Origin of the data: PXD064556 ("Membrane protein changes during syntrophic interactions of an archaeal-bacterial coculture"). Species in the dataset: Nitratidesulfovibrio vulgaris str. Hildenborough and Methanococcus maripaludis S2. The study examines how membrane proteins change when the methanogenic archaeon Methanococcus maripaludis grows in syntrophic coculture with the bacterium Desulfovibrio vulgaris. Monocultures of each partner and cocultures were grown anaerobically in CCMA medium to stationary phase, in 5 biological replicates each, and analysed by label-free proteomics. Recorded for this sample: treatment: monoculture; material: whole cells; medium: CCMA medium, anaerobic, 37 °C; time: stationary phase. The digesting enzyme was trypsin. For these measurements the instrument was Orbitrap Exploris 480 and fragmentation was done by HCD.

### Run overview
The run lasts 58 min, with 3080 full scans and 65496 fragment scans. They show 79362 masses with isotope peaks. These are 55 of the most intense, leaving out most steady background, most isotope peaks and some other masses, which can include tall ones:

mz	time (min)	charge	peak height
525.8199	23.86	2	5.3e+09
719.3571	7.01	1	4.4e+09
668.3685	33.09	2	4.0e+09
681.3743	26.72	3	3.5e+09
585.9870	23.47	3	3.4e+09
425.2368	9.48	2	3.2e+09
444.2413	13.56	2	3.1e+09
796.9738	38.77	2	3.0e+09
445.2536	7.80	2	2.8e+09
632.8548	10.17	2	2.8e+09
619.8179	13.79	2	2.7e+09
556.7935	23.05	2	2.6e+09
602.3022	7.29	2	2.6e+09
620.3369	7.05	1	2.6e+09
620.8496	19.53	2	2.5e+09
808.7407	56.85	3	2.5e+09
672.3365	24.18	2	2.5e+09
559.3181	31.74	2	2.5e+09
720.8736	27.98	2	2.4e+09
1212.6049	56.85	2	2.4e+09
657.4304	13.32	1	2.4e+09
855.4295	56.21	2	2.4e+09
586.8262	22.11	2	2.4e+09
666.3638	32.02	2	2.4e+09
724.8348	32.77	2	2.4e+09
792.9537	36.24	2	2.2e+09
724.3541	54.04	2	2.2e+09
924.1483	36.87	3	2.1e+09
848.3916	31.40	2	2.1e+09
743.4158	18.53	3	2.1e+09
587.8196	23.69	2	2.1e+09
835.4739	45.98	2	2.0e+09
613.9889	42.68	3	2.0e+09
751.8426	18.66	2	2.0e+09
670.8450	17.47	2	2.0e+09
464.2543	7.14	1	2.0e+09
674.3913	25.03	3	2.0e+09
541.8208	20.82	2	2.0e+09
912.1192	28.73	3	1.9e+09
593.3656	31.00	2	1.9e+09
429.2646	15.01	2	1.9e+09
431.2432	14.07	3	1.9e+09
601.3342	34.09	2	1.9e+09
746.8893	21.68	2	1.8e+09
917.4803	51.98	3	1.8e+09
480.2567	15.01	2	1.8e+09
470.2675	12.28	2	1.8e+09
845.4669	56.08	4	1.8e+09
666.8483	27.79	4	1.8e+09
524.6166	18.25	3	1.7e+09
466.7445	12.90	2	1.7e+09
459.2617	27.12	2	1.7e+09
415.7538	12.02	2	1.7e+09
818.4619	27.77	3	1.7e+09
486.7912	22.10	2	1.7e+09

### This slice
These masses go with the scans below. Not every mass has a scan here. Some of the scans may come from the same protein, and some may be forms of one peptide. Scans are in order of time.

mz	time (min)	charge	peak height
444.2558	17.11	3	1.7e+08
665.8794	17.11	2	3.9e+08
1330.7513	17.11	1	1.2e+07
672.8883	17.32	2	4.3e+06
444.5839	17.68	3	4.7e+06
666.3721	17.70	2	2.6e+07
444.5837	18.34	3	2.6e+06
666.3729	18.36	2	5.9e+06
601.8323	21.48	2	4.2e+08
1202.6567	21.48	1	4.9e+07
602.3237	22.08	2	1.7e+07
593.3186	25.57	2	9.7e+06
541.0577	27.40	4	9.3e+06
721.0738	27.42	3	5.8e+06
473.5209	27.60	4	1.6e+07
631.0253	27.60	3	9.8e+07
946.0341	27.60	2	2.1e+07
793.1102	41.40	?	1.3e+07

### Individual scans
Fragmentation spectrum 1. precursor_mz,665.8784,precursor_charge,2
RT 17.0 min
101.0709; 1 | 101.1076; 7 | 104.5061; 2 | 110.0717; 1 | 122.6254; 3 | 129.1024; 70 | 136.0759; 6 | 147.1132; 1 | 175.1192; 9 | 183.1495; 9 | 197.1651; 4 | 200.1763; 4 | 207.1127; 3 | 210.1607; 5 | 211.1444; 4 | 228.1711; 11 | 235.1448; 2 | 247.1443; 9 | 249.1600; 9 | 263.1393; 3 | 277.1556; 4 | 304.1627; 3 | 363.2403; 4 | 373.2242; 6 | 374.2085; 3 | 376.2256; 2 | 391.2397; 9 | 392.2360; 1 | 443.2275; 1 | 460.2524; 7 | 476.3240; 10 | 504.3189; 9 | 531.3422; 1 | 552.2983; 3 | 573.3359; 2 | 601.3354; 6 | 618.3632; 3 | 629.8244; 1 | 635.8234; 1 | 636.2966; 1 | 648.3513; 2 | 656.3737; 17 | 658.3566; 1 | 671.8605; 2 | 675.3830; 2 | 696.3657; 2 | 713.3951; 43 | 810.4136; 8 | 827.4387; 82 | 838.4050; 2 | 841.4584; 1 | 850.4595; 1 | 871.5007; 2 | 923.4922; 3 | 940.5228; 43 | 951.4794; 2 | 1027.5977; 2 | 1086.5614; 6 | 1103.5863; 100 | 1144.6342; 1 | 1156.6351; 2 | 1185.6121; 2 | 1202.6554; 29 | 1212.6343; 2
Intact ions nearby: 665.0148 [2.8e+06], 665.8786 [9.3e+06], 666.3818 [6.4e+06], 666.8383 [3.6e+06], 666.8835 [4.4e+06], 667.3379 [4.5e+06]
Fragment annotation:
- 175.1192: y1 +R
- 304.1627: y2 +E
- 460.2524: y4 +GV
- 656.3737: y6 +PV
- 713.3951: y7 +G
- 827.4387: y8 +N
- 940.5228: y9 +I
- 1103.5863: y10 +Y
- 552.2983: y10²⁺
- 1202.6554: y11 +V
- 228.1711: b2 +KV
- 504.3189: b4 +YI
- 618.3632: b5 +N
- 675.3830: b6 +G
- 871.5007: b8 +PV
- 1027.5977: b10 +GV
- 1156.6351: b11 +E
- 443.2275: y4-NH3
- 696.3657: y7-NH3
- 810.4136: y8-NH3
- 923.4922: y9-NH3
- 1086.5614: y10-NH3
- 210.1607: b2-H2O
- 211.1444: b2-NH3
- 373.2242: b3-H2O
- 374.2085: b3-NH3
- 601.3354: b5-NH3
- 658.3566: b6-NH3
- 101.1076: a1
- 200.1763: a2
- 363.2403: a3
- 476.3240: a4
- 235.1448: VY-CO internal
- 249.1600: YI-CO internal
- 263.1393: VY internal
- 277.1556: YI internal
- 376.2256: VYI internal
- 136.0759: immonium Y
Candidate: KVYINGPVGVER (almost certain, 99%)
From: Small ribosomal subunit protein eS19 (rps19e, Q6M0W2)

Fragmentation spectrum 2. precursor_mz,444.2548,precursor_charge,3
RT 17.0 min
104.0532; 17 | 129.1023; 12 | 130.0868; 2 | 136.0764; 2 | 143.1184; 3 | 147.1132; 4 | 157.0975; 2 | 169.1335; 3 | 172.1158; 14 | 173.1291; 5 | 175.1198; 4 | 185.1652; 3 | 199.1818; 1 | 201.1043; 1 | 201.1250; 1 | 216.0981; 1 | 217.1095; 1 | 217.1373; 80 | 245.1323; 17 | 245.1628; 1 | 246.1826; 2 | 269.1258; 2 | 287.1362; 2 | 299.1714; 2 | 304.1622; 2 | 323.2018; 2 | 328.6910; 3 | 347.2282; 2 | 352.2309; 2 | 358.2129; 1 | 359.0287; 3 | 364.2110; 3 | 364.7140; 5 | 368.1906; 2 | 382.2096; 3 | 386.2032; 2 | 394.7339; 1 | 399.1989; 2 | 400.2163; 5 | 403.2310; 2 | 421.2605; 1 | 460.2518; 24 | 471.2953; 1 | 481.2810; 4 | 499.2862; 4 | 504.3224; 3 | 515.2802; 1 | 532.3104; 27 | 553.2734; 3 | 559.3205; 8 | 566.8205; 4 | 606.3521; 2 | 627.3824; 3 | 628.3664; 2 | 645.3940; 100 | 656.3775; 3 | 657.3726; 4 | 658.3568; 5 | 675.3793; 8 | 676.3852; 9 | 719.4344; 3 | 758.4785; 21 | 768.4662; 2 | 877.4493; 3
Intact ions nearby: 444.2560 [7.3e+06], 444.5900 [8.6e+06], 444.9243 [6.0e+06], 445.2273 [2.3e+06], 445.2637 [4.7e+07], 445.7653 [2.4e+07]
The same neutral mass as scan 1, at another charge and at about the same time. Recurring here: that scan's b4, b6, y1, y2, y4 and y6.
Fragment annotation:
- 175.1198: y1 +R
- 304.1622: y2 +E
- 403.2310: y3 +V
- 460.2518: y4 +G
- 559.3205: y5 +V
- 656.3775: y6 +P
- 328.6910: y6²⁺
- 504.3224: b4
- 675.3793: b6 +NG
- 287.1362: y2-NH3
- 386.2032: y3-NH3
- 657.3726: b6-H2O
- 658.3568: b6-NH3
- 136.0764: immonium Y
Candidate: KVYINGPVGVER (almost certain, 99%)
From: Small ribosomal subunit protein eS19 (rps19e, Q6M0W2)

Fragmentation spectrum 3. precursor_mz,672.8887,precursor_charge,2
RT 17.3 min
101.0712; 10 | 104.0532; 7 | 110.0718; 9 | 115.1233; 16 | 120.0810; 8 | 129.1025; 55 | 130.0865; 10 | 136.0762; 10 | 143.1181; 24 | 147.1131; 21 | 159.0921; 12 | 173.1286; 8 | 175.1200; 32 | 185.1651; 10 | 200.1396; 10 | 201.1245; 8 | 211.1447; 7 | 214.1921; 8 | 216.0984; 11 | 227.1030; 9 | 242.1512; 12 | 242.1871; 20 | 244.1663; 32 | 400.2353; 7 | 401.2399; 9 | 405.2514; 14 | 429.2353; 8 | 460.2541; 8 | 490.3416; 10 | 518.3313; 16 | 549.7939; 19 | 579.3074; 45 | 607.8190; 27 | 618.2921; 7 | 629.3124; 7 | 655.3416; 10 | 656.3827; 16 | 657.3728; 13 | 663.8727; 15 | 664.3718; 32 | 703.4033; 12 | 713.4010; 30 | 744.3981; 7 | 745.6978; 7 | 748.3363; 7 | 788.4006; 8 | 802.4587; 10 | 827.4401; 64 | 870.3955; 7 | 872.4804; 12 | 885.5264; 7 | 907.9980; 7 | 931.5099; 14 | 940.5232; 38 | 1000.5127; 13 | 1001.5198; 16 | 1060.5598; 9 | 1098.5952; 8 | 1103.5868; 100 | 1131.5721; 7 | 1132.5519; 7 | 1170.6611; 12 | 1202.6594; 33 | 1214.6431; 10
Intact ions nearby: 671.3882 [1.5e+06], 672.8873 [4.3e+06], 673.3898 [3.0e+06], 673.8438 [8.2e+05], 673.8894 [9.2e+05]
Compared with scan 2, this peptide measures about 14.02 Da heavier. Recurring here: that scan's y1, y4 and y6. Moved by the same mass: that scan's b4 to 518.3313.
Fragment annotation:
- 175.1200: y1 +R
- 460.2541: y4 +GVE
- 656.3827: y6 +PV
- 713.4010: y7 +G
- 827.4401: y8 +N
- 940.5232: y9 +I
- 1103.5868: y10 +Y
- 1202.6594: y11 +V
- 242.1871: b2 +K[Methyl]V
- 405.2514: b3 +Y
- 518.3313: b4 +I
- 885.5264: b8
- 1170.6611: b11 +GVE
- 115.1233: a1
- 214.1921: a2
- 490.3416: a4
- 663.8727: precursor-H2O²⁺
- 664.3718: precursor-NH3²⁺
- 136.0762: immonium Y
Candidate: K[Methyl]VYINGPVGVER (highly likely, 90%)
From: Small ribosomal subunit protein eS19 (rps19e, Q6M0W2)

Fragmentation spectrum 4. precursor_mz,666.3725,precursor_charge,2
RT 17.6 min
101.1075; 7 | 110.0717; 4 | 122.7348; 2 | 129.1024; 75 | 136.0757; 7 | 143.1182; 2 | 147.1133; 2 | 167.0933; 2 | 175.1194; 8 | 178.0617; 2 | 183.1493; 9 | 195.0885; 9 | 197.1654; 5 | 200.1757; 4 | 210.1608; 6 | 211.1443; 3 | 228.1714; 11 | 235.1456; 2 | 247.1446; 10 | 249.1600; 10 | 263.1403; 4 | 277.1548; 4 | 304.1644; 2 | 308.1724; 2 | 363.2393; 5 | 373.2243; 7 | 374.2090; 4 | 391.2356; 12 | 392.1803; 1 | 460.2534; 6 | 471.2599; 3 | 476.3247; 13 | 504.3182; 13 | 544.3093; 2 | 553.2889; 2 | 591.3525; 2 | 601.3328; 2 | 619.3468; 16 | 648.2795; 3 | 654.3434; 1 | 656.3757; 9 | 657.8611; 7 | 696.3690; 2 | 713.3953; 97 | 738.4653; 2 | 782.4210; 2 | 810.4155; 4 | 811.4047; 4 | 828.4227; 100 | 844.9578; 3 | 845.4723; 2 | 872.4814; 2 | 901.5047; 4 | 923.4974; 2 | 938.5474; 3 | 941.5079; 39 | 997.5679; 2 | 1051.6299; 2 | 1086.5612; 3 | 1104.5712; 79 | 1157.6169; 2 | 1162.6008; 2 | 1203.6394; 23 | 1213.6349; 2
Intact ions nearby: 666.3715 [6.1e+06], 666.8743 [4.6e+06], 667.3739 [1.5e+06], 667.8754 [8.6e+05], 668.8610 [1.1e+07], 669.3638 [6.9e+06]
Against scan 2, the neutral mass is about 0.99 Da heavier. Shared peaks include that scan's b4, y1, y2, y4 and y6.
Fragment annotation:
- 175.1194: y1 +R
- 304.1644: y2 +E
- 460.2534: y4 +GV
- 656.3757: y6 +PV
- 713.3953: y7 +G
- 828.4227: y8 +N[Deamidated]
- 941.5079: y9 +I
- 471.2599: y9²⁺
- 1104.5712: y10 +Y
- 1203.6394: y11 +V
- 228.1714: b2 +KV
- 391.2356: b3 +Y
- 504.3182: b4 +I
- 619.3468: b5 +N[Deamidated]
- 1157.6169: b11
- 696.3690: y7-NH3
- 810.4155: y8-H2O
- 923.4974: y9-H2O
- 1086.5612: y10-H2O
- 210.1608: b2-H2O
- 211.1443: b2-NH3
- 373.2243: b3-H2O
- 374.2090: b3-NH3
- 601.3328: b5-H2O
- 101.1075: a1
- 200.1757: a2
- 363.2393: a3
- 476.3247: a4
- 591.3525: a5
- 657.8611: precursor-NH3²⁺
- 235.1456: VY-CO internal
- 249.1600: YI-CO internal
- 263.1403: VY internal
- 277.1548: YI internal
- 392.1803: YIN[Deamidated] internal
- 136.0757: immonium Y
Candidate: KVYIN[Deamidated]GPVGVER (almost certain, 99%)
From: Small ribosomal subunit protein eS19 (rps19e, Q6M0W2)

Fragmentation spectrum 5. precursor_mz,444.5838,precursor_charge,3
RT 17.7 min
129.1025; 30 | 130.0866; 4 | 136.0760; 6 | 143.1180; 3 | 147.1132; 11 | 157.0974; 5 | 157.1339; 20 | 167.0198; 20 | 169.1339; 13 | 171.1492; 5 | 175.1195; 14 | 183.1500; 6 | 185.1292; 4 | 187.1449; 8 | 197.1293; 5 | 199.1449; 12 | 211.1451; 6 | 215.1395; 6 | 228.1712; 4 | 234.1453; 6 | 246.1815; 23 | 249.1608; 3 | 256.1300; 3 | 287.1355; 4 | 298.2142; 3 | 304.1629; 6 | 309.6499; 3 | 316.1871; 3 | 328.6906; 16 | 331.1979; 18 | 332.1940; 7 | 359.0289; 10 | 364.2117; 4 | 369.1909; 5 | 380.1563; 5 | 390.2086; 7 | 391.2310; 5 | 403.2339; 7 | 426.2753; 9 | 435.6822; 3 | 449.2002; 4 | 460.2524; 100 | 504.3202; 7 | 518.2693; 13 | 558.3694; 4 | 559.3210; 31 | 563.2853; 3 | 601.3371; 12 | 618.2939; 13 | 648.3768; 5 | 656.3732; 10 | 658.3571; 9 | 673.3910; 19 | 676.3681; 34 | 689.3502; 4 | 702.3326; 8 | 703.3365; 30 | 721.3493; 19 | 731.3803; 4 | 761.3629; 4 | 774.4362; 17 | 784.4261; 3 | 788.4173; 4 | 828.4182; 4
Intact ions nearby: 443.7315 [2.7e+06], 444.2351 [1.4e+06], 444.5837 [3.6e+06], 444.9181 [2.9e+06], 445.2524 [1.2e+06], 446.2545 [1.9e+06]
Same neutral mass as scan 4, in a different charge state and at about the same time. Recurring here: that scan's b2, b3, b4, y1, y2, y4, y6 and y8.
Fragment annotation:
- 175.1195: y1 +R
- 304.1629: y2 +E
- 403.2339: y3 +V
- 460.2524: y4 +G
- 559.3210: y5 +V
- 656.3732: y6 +P
- 328.6906: y6²⁺
- 828.4182: y8 +N[Deamidated]G
- 228.1712: b2 +KV
- 391.2310: b3 +Y
- 504.3202: b4 +I
- 676.3681: b6 +N[Deamidated]G
- 287.1355: y2-NH3
- 211.1451: b2-NH3
- 601.3371: b5-H2O
- 658.3571: b6-H2O
- 648.3768: a6
- 136.0760: immonium Y
Candidate: KVYIN[Deamidated]GPVGVER (almost certain, 98%)
From: Small ribosomal subunit protein eS19 (rps19e, Q6M0W2)

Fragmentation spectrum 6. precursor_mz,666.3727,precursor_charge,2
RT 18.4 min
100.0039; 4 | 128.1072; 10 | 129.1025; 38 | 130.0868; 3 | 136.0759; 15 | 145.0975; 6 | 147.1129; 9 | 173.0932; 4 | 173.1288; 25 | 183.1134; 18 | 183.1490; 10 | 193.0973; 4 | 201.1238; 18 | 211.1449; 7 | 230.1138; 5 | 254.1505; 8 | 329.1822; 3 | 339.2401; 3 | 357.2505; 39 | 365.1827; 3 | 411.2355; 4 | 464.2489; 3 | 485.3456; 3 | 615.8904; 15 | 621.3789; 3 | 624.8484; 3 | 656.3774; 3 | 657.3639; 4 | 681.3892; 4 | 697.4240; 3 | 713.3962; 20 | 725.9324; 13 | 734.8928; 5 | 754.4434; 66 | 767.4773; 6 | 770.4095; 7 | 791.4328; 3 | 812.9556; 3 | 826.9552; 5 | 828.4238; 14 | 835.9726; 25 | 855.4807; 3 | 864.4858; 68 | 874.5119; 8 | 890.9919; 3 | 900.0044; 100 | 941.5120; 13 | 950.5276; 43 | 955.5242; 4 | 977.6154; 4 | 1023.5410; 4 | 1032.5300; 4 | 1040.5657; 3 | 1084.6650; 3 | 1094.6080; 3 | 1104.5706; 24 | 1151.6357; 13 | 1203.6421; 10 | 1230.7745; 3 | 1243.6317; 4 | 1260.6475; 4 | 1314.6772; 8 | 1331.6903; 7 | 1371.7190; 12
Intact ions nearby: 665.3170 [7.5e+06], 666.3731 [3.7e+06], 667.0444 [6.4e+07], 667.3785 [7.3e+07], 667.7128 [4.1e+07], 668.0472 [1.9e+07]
Same precursor as scan 4. Recurring here: that scan's y6, y7, y8, y9, y10 and y11.
Fragment annotation:
- 656.3774: y6
- 713.3962: y7 +G
- 828.4238: y8 +N[Deamidated]
- 941.5120: y9 +I
- 1104.5706: y10 +Y
- 1203.6421: y11 +V
- 211.1449: b2-NH3
- 657.3639: precursor-H2O²⁺
- 136.0759: immonium Y
Candidate: KVYIN[Deamidated]GPVGVER (highly likely, 90%)
From: Small ribosomal subunit protein eS19 (rps19e, Q6M0W2)

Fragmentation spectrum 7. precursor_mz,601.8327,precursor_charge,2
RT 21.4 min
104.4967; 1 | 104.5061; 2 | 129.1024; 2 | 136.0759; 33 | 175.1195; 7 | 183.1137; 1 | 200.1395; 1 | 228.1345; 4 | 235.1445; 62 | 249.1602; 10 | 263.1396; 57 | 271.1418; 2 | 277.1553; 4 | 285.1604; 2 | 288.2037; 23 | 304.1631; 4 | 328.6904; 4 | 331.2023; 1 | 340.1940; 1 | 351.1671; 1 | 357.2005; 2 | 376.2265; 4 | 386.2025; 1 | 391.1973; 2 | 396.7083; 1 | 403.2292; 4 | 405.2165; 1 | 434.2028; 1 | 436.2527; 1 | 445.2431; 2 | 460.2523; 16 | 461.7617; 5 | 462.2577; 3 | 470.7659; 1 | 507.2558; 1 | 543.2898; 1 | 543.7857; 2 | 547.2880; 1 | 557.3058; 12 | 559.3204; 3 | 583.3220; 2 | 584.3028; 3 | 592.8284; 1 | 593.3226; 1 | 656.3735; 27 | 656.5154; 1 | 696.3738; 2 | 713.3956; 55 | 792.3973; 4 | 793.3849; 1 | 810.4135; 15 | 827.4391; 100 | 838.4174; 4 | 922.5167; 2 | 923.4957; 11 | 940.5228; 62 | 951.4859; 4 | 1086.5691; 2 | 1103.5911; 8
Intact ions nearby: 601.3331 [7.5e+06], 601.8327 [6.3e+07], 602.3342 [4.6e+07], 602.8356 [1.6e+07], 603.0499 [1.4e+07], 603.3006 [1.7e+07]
Compared with scan 1, the neutral mass is about 128.09 Da lighter. Shared peaks include that scan's y1, y2, y4, y6, y7, y8, y9 and y10. Moved by the same mass: that scan's b4 to 376.2265 (b3 here), b6 to 547.2880 (b5 here).
Fragment annotation:
- 175.1195: y1 +R
- 304.1631: y2 +E
- 403.2292: y3 +V
- 460.2523: y4 +G
- 559.3204: y5 +V
- 656.3735: y6 +P
- 328.6904: y6²⁺
- 713.3956: y7 +G
- 357.2005: y7²⁺
- 827.4391: y8 +N
- 940.5228: y9 +I
- 470.7659: y9²⁺
- 1103.5911: y10 +Y
- 263.1396: b2 +VY
- 376.2265: b3 +I
- 547.2880: b5 +NG
- 386.2025: y3-NH3
- 696.3738: y7-NH3
- 810.4135: y8-NH3
- 405.2165: y8-H2O²⁺
- 922.5167: y9-H2O
- 923.4957: y9-NH3
- 461.7617: y9-H2O²⁺
- 1086.5691: y10-NH3
- 543.2898: y10-H2O²⁺
- 543.7857: y10-NH3²⁺
- 235.1445: a2
- 592.8284: precursor-H2O²⁺
- 593.3226: precursor-NH3²⁺
- 200.1395: IN-CO internal
- 228.1345: IN internal
- 249.1602: YI-CO internal
- 277.1553: YI internal
- 391.1973: YIN internal
- 136.0759: immonium Y
Candidate: VYINGPVGVER (almost certain, 99%)
From: Small ribosomal subunit protein eS19 (rps19e, Q6M0W2)

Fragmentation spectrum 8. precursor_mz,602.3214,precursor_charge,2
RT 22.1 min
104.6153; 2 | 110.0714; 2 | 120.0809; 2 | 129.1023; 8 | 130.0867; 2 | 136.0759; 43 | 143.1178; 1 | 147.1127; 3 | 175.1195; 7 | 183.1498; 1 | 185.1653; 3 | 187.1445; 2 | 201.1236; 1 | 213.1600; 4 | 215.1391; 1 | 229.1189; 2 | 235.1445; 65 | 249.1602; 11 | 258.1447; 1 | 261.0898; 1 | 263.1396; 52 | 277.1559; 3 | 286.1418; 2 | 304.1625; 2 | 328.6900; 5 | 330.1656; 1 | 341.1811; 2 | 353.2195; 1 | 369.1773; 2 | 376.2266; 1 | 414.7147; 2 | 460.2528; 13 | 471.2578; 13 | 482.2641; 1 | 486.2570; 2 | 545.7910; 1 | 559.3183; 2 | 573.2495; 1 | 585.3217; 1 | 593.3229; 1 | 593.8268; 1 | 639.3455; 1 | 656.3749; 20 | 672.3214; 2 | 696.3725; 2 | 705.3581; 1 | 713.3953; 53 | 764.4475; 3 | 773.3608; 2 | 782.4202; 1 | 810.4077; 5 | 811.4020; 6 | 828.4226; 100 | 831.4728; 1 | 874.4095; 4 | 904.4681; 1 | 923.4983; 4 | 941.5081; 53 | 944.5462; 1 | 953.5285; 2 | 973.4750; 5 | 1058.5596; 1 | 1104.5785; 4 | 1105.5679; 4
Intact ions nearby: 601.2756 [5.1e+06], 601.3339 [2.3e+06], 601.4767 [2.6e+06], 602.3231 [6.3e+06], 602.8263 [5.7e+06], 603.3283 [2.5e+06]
Compared with scan 7, this peptide measures about 0.98 Da heavier. Recurring here: scan 7's b3, y1, y2, y4, y5, y6, y6²⁺ and y7. Moved by the same mass, divided by the ion's charge: scan 7's y8 to 828.4226, y9 to 941.5081, y9²⁺ to 471.2578, y10 to 1104.5785.
Fragment annotation:
- 175.1195: y1 +R
- 304.1625: y2 +E
- 460.2528: y4 +GV
- 559.3183: y5 +V
- 656.3749: y6 +P
- 328.6900: y6²⁺
- 713.3953: y7 +G
- 828.4226: y8 +N[Deamidated]
- 414.7147: y8²⁺
- 941.5081: y9 +I
- 471.2578: y9²⁺
- 1104.5785: y10 +Y
- 263.1396: b2 +VY
- 376.2266: b3 +I
- 639.3455: y6-NH3
- 696.3725: y7-NH3
- 810.4077: y8-H2O
- 811.4020: y8-NH3
- 923.4983: y9-H2O
- 235.1445: a2
- 593.3229: precursor-H2O²⁺
- 201.1236: IN[Deamidated]-CO internal
- 229.1189: IN[Deamidated] internal
- 249.1602: YI-CO internal
- 277.1559: YI internal
- 286.1418: IN[Deamidated]G internal
- 353.2195: PVGV internal
- 369.1773: N[Deamidated]GPV internal
- 482.2641: PVGVE internal
- 136.0759: immonium Y
- 593.8268: precursor-H2O²⁺+i
Candidate: VYIN[Deamidated]GPVGVER (almost certain, 99%)
From: Small ribosomal subunit protein eS19 (rps19e, Q6M0W2)

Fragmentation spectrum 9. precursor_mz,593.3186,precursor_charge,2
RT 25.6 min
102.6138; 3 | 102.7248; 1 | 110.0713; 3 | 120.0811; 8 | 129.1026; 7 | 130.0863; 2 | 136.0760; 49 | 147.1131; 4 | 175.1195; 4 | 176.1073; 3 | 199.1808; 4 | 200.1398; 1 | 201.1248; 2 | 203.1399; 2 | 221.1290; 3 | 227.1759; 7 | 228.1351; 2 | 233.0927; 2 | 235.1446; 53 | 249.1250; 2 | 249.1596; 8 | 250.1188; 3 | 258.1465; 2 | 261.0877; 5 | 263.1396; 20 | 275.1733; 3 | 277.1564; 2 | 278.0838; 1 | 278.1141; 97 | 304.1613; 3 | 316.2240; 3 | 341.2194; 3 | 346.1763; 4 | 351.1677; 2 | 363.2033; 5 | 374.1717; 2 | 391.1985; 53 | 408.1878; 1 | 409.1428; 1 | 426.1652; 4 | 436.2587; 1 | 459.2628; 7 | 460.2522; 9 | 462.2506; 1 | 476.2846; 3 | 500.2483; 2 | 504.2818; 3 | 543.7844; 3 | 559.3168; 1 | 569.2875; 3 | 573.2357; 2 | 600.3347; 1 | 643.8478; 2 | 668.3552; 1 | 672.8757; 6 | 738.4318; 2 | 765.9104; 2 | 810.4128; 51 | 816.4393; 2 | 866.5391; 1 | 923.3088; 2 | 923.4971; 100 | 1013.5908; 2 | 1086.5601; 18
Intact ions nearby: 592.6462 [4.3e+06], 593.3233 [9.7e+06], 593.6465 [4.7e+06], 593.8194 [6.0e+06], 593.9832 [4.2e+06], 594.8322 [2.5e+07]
Against scan 7, this peptide measures about 17.03 Da lighter. Recurring here: that scan's b2, y1, y2, y4 and y5. Shifted by that mass, divided by the ion's charge: scan 7's y8 to 810.4128, y9 to 923.4971, y9²⁺ to 462.2506, y10 to 1086.5601.
Fragment annotation:
- 175.1195: y1 +R
- 304.1613: y2 +E
- 460.2522: y4 +GV
- 559.3168: y5 +V
- 810.4128: y8 +N[Ammonia-loss]GP
- 923.4971: y9 +I
- 462.2506: y9²⁺
- 1086.5601: y10 +Y
- 543.7844: y10²⁺
- 263.1396: b2 +VY
- 235.1446: a2
- 249.1596: YI-CO internal
- 277.1564: YI internal
- 351.1677: N[Ammonia-loss]GPV internal
- 374.1717: YIN[Ammonia-loss] internal
- 136.0760: immonium Y
Candidate: VYIN[Ammonia-loss]GPVGVER (more likely than not, 70%)
From: Small ribosomal subunit protein eS19 (rps19e, Q6M0W2), if the peptide is right

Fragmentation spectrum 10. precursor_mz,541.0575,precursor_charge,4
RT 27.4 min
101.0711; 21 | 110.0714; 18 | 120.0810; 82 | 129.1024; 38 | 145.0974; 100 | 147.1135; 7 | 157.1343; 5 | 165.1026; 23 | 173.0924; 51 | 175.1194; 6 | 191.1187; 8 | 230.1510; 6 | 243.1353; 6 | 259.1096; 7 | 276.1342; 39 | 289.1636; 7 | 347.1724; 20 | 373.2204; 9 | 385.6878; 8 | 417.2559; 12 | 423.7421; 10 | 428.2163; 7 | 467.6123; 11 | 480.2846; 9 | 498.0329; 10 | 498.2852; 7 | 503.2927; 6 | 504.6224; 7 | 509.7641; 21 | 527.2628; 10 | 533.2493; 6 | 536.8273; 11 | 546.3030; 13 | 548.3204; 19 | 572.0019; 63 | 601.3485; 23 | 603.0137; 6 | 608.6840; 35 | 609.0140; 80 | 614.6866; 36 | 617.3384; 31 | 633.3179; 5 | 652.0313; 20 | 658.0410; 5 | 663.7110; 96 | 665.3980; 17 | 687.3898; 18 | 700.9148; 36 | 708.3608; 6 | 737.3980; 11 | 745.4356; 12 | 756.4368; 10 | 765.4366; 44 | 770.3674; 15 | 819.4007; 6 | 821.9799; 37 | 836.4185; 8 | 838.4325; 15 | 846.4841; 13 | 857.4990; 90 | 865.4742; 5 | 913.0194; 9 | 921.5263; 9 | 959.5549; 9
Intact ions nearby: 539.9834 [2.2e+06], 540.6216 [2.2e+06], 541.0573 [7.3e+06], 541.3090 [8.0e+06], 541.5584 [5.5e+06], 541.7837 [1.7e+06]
Fragment annotation:
- 175.1194: y1 +R
- 289.1636: y3 +GG
- 417.2559: y4 +K
- 546.3030: y5 +E
- 617.3384: y6 +A
- 745.4356: y7 +K
- 373.2204: y7²⁺
- 846.4841: y8 +T
- 423.7421: y8²⁺
- 959.5549: y9 +L
- 480.2846: y9²⁺
- 536.8273: y10²⁺ +L
- 601.3485: y11²⁺ +E
- 665.3980: y12²⁺ +K
- 700.9148: y13²⁺ +A
- 467.6123: y13³⁺
- 765.4366: y14²⁺ +E
- 821.9799: y15²⁺ +L
- 548.3204: y15³⁺
- 857.4990: y16²⁺ +A
- 572.0019: y16³⁺
- 921.5263: y17²⁺ +Q
- 614.6866: y17³⁺
- 663.7110: y18³⁺ +F
- 498.0329: y18⁴⁺
- 687.3898: y19³⁺ +A
- 173.0924: b2 +TA
- 756.4368: y14-H2O²⁺
- 913.0194: y17-NH3²⁺
- 145.0974: a2
- 230.1510: TK internal
- 243.1353: LE internal
- 276.1342: FQ internal
- 347.1724: AFQ internal
- 101.0711: immonium Q
- 120.0810: immonium F
- 498.2852: y18⁴⁺+i
Candidate: TAFQALEAKELLTKAEKGGR (almost certain, 99%)
From: Small ribosomal subunit protein eS19 (rps19e, Q6M0W2)

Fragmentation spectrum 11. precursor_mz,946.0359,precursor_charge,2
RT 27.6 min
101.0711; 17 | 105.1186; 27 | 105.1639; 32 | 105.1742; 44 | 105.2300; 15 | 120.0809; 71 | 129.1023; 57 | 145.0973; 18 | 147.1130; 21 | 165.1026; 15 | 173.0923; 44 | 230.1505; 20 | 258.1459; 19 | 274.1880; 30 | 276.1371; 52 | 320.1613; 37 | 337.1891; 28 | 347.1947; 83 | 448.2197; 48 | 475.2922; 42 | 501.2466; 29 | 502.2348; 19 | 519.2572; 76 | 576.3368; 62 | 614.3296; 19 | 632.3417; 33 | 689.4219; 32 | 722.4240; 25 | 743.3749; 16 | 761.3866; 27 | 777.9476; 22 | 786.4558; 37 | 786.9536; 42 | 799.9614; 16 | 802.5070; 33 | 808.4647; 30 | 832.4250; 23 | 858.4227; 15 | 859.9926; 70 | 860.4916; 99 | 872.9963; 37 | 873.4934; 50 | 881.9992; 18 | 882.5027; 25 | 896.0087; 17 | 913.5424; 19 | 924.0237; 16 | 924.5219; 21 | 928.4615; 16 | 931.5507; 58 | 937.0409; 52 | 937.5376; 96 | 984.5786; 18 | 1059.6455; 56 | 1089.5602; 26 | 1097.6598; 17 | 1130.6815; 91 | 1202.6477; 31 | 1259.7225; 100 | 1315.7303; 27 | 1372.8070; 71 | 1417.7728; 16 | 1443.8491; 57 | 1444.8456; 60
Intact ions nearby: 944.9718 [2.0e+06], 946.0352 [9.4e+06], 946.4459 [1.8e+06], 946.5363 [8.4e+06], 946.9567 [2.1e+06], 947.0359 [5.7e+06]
Relative to scan 10, the neutral mass is about 270.14 Da lighter. Shared peaks include that scan's b2. Shifted by that mass: scan 10's y4 to 147.1130 (y1 here), y6 to 347.1947 (y3 here), y7 to 475.2922 (y4 here), y8 to 576.3368 (y5 here), y9 to 689.4219 (y6 here).
Fragment annotation:
- 147.1130: y1 +K
- 347.1947: y3 +AE
- 475.2922: y4 +K
- 576.3368: y5 +T
- 689.4219: y6 +L
- 802.5070: y7 +L
- 931.5507: y8 +E
- 1059.6455: y9 +K
- 1130.6815: y10 +A
- 1259.7225: y11 +E
- 1372.8070: y12 +L
- 1443.8491: y13 +A
- 722.4240: y13²⁺
- 786.4558: y14²⁺ +Q
- 859.9926: y15²⁺ +F
- 173.0923: b2 +TA
- 320.1613: b3 +F
- 448.2197: b4 +Q
- 519.2572: b5 +A
- 632.3417: b6 +L
- 761.3866: b7 +E
- 832.4250: b8 +A
- 1089.5602: b10 +KE
- 1202.6477: b11 +L
- 1315.7303: b12 +L
- 808.4647: b15²⁺ +TKA
- 129.1023: y1-H2O
- 258.1459: y2-H2O
- 913.5424: y8-H2O
- 777.9476: y14-NH3²⁺
- 501.2466: b5-H2O
- 502.2348: b5-NH3
- 614.3296: b6-H2O
- 743.3749: b7-H2O
- 145.0973: a2
- 230.1505: TK internal
- 276.1371: FQ internal
- 101.0711: immonium Q
- 120.0809: immonium F
- 786.9536: y14²⁺+i
- 860.4916: y15²⁺+i
- 1444.8456: y13+i
Candidate: TAFQALEAKELLTKAEK (almost certain, 99%)
From: Small ribosomal subunit protein eS19 (rps19e, Q6M0W2)

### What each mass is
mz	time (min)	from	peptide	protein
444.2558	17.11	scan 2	KVYINGPVGVER	rps19e
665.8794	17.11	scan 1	KVYINGPVGVER	rps19e
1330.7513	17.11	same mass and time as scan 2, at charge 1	KVYINGPVGVER	rps19e
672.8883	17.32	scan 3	K[Methyl]VYINGPVGVER	rps19e
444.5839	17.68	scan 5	KVYIN[Deamidated]GPVGVER	rps19e
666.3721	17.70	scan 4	KVYIN[Deamidated]GPVGVER	rps19e
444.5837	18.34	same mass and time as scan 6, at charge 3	KVYIN[Deamidated]GPVGVER	rps19e
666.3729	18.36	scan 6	KVYIN[Deamidated]GPVGVER	rps19e
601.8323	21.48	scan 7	VYINGPVGVER	rps19e
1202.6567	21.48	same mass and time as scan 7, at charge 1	VYINGPVGVER	rps19e
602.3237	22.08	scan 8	VYIN[Deamidated]GPVGVER	rps19e
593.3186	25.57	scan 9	VYIN[Ammonia-loss]GPVGVER (uncertain)	rps19e, if the peptide is right
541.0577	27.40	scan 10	TAFQALEAKELLTKAEKGGR	rps19e
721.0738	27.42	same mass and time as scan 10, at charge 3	TAFQALEAKELLTKAEKGGR	rps19e
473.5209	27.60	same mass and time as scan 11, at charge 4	TAFQALEAKELLTKAEK	rps19e
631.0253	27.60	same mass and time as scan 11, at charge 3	TAFQALEAKELLTKAEK	rps19e
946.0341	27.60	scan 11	TAFQALEAKELLTKAEK	rps19e
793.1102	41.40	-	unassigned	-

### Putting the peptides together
- Scans 1, 2, 3, 4, 5, 6, 7, 8, 10 and 11: 4 peptides of Small ribosomal subunit protein eS19 (rps19e, Q6M0W2). These scans cover residues 60-71 and 99-118 of its 141 residues. Scan 9 may belong here too.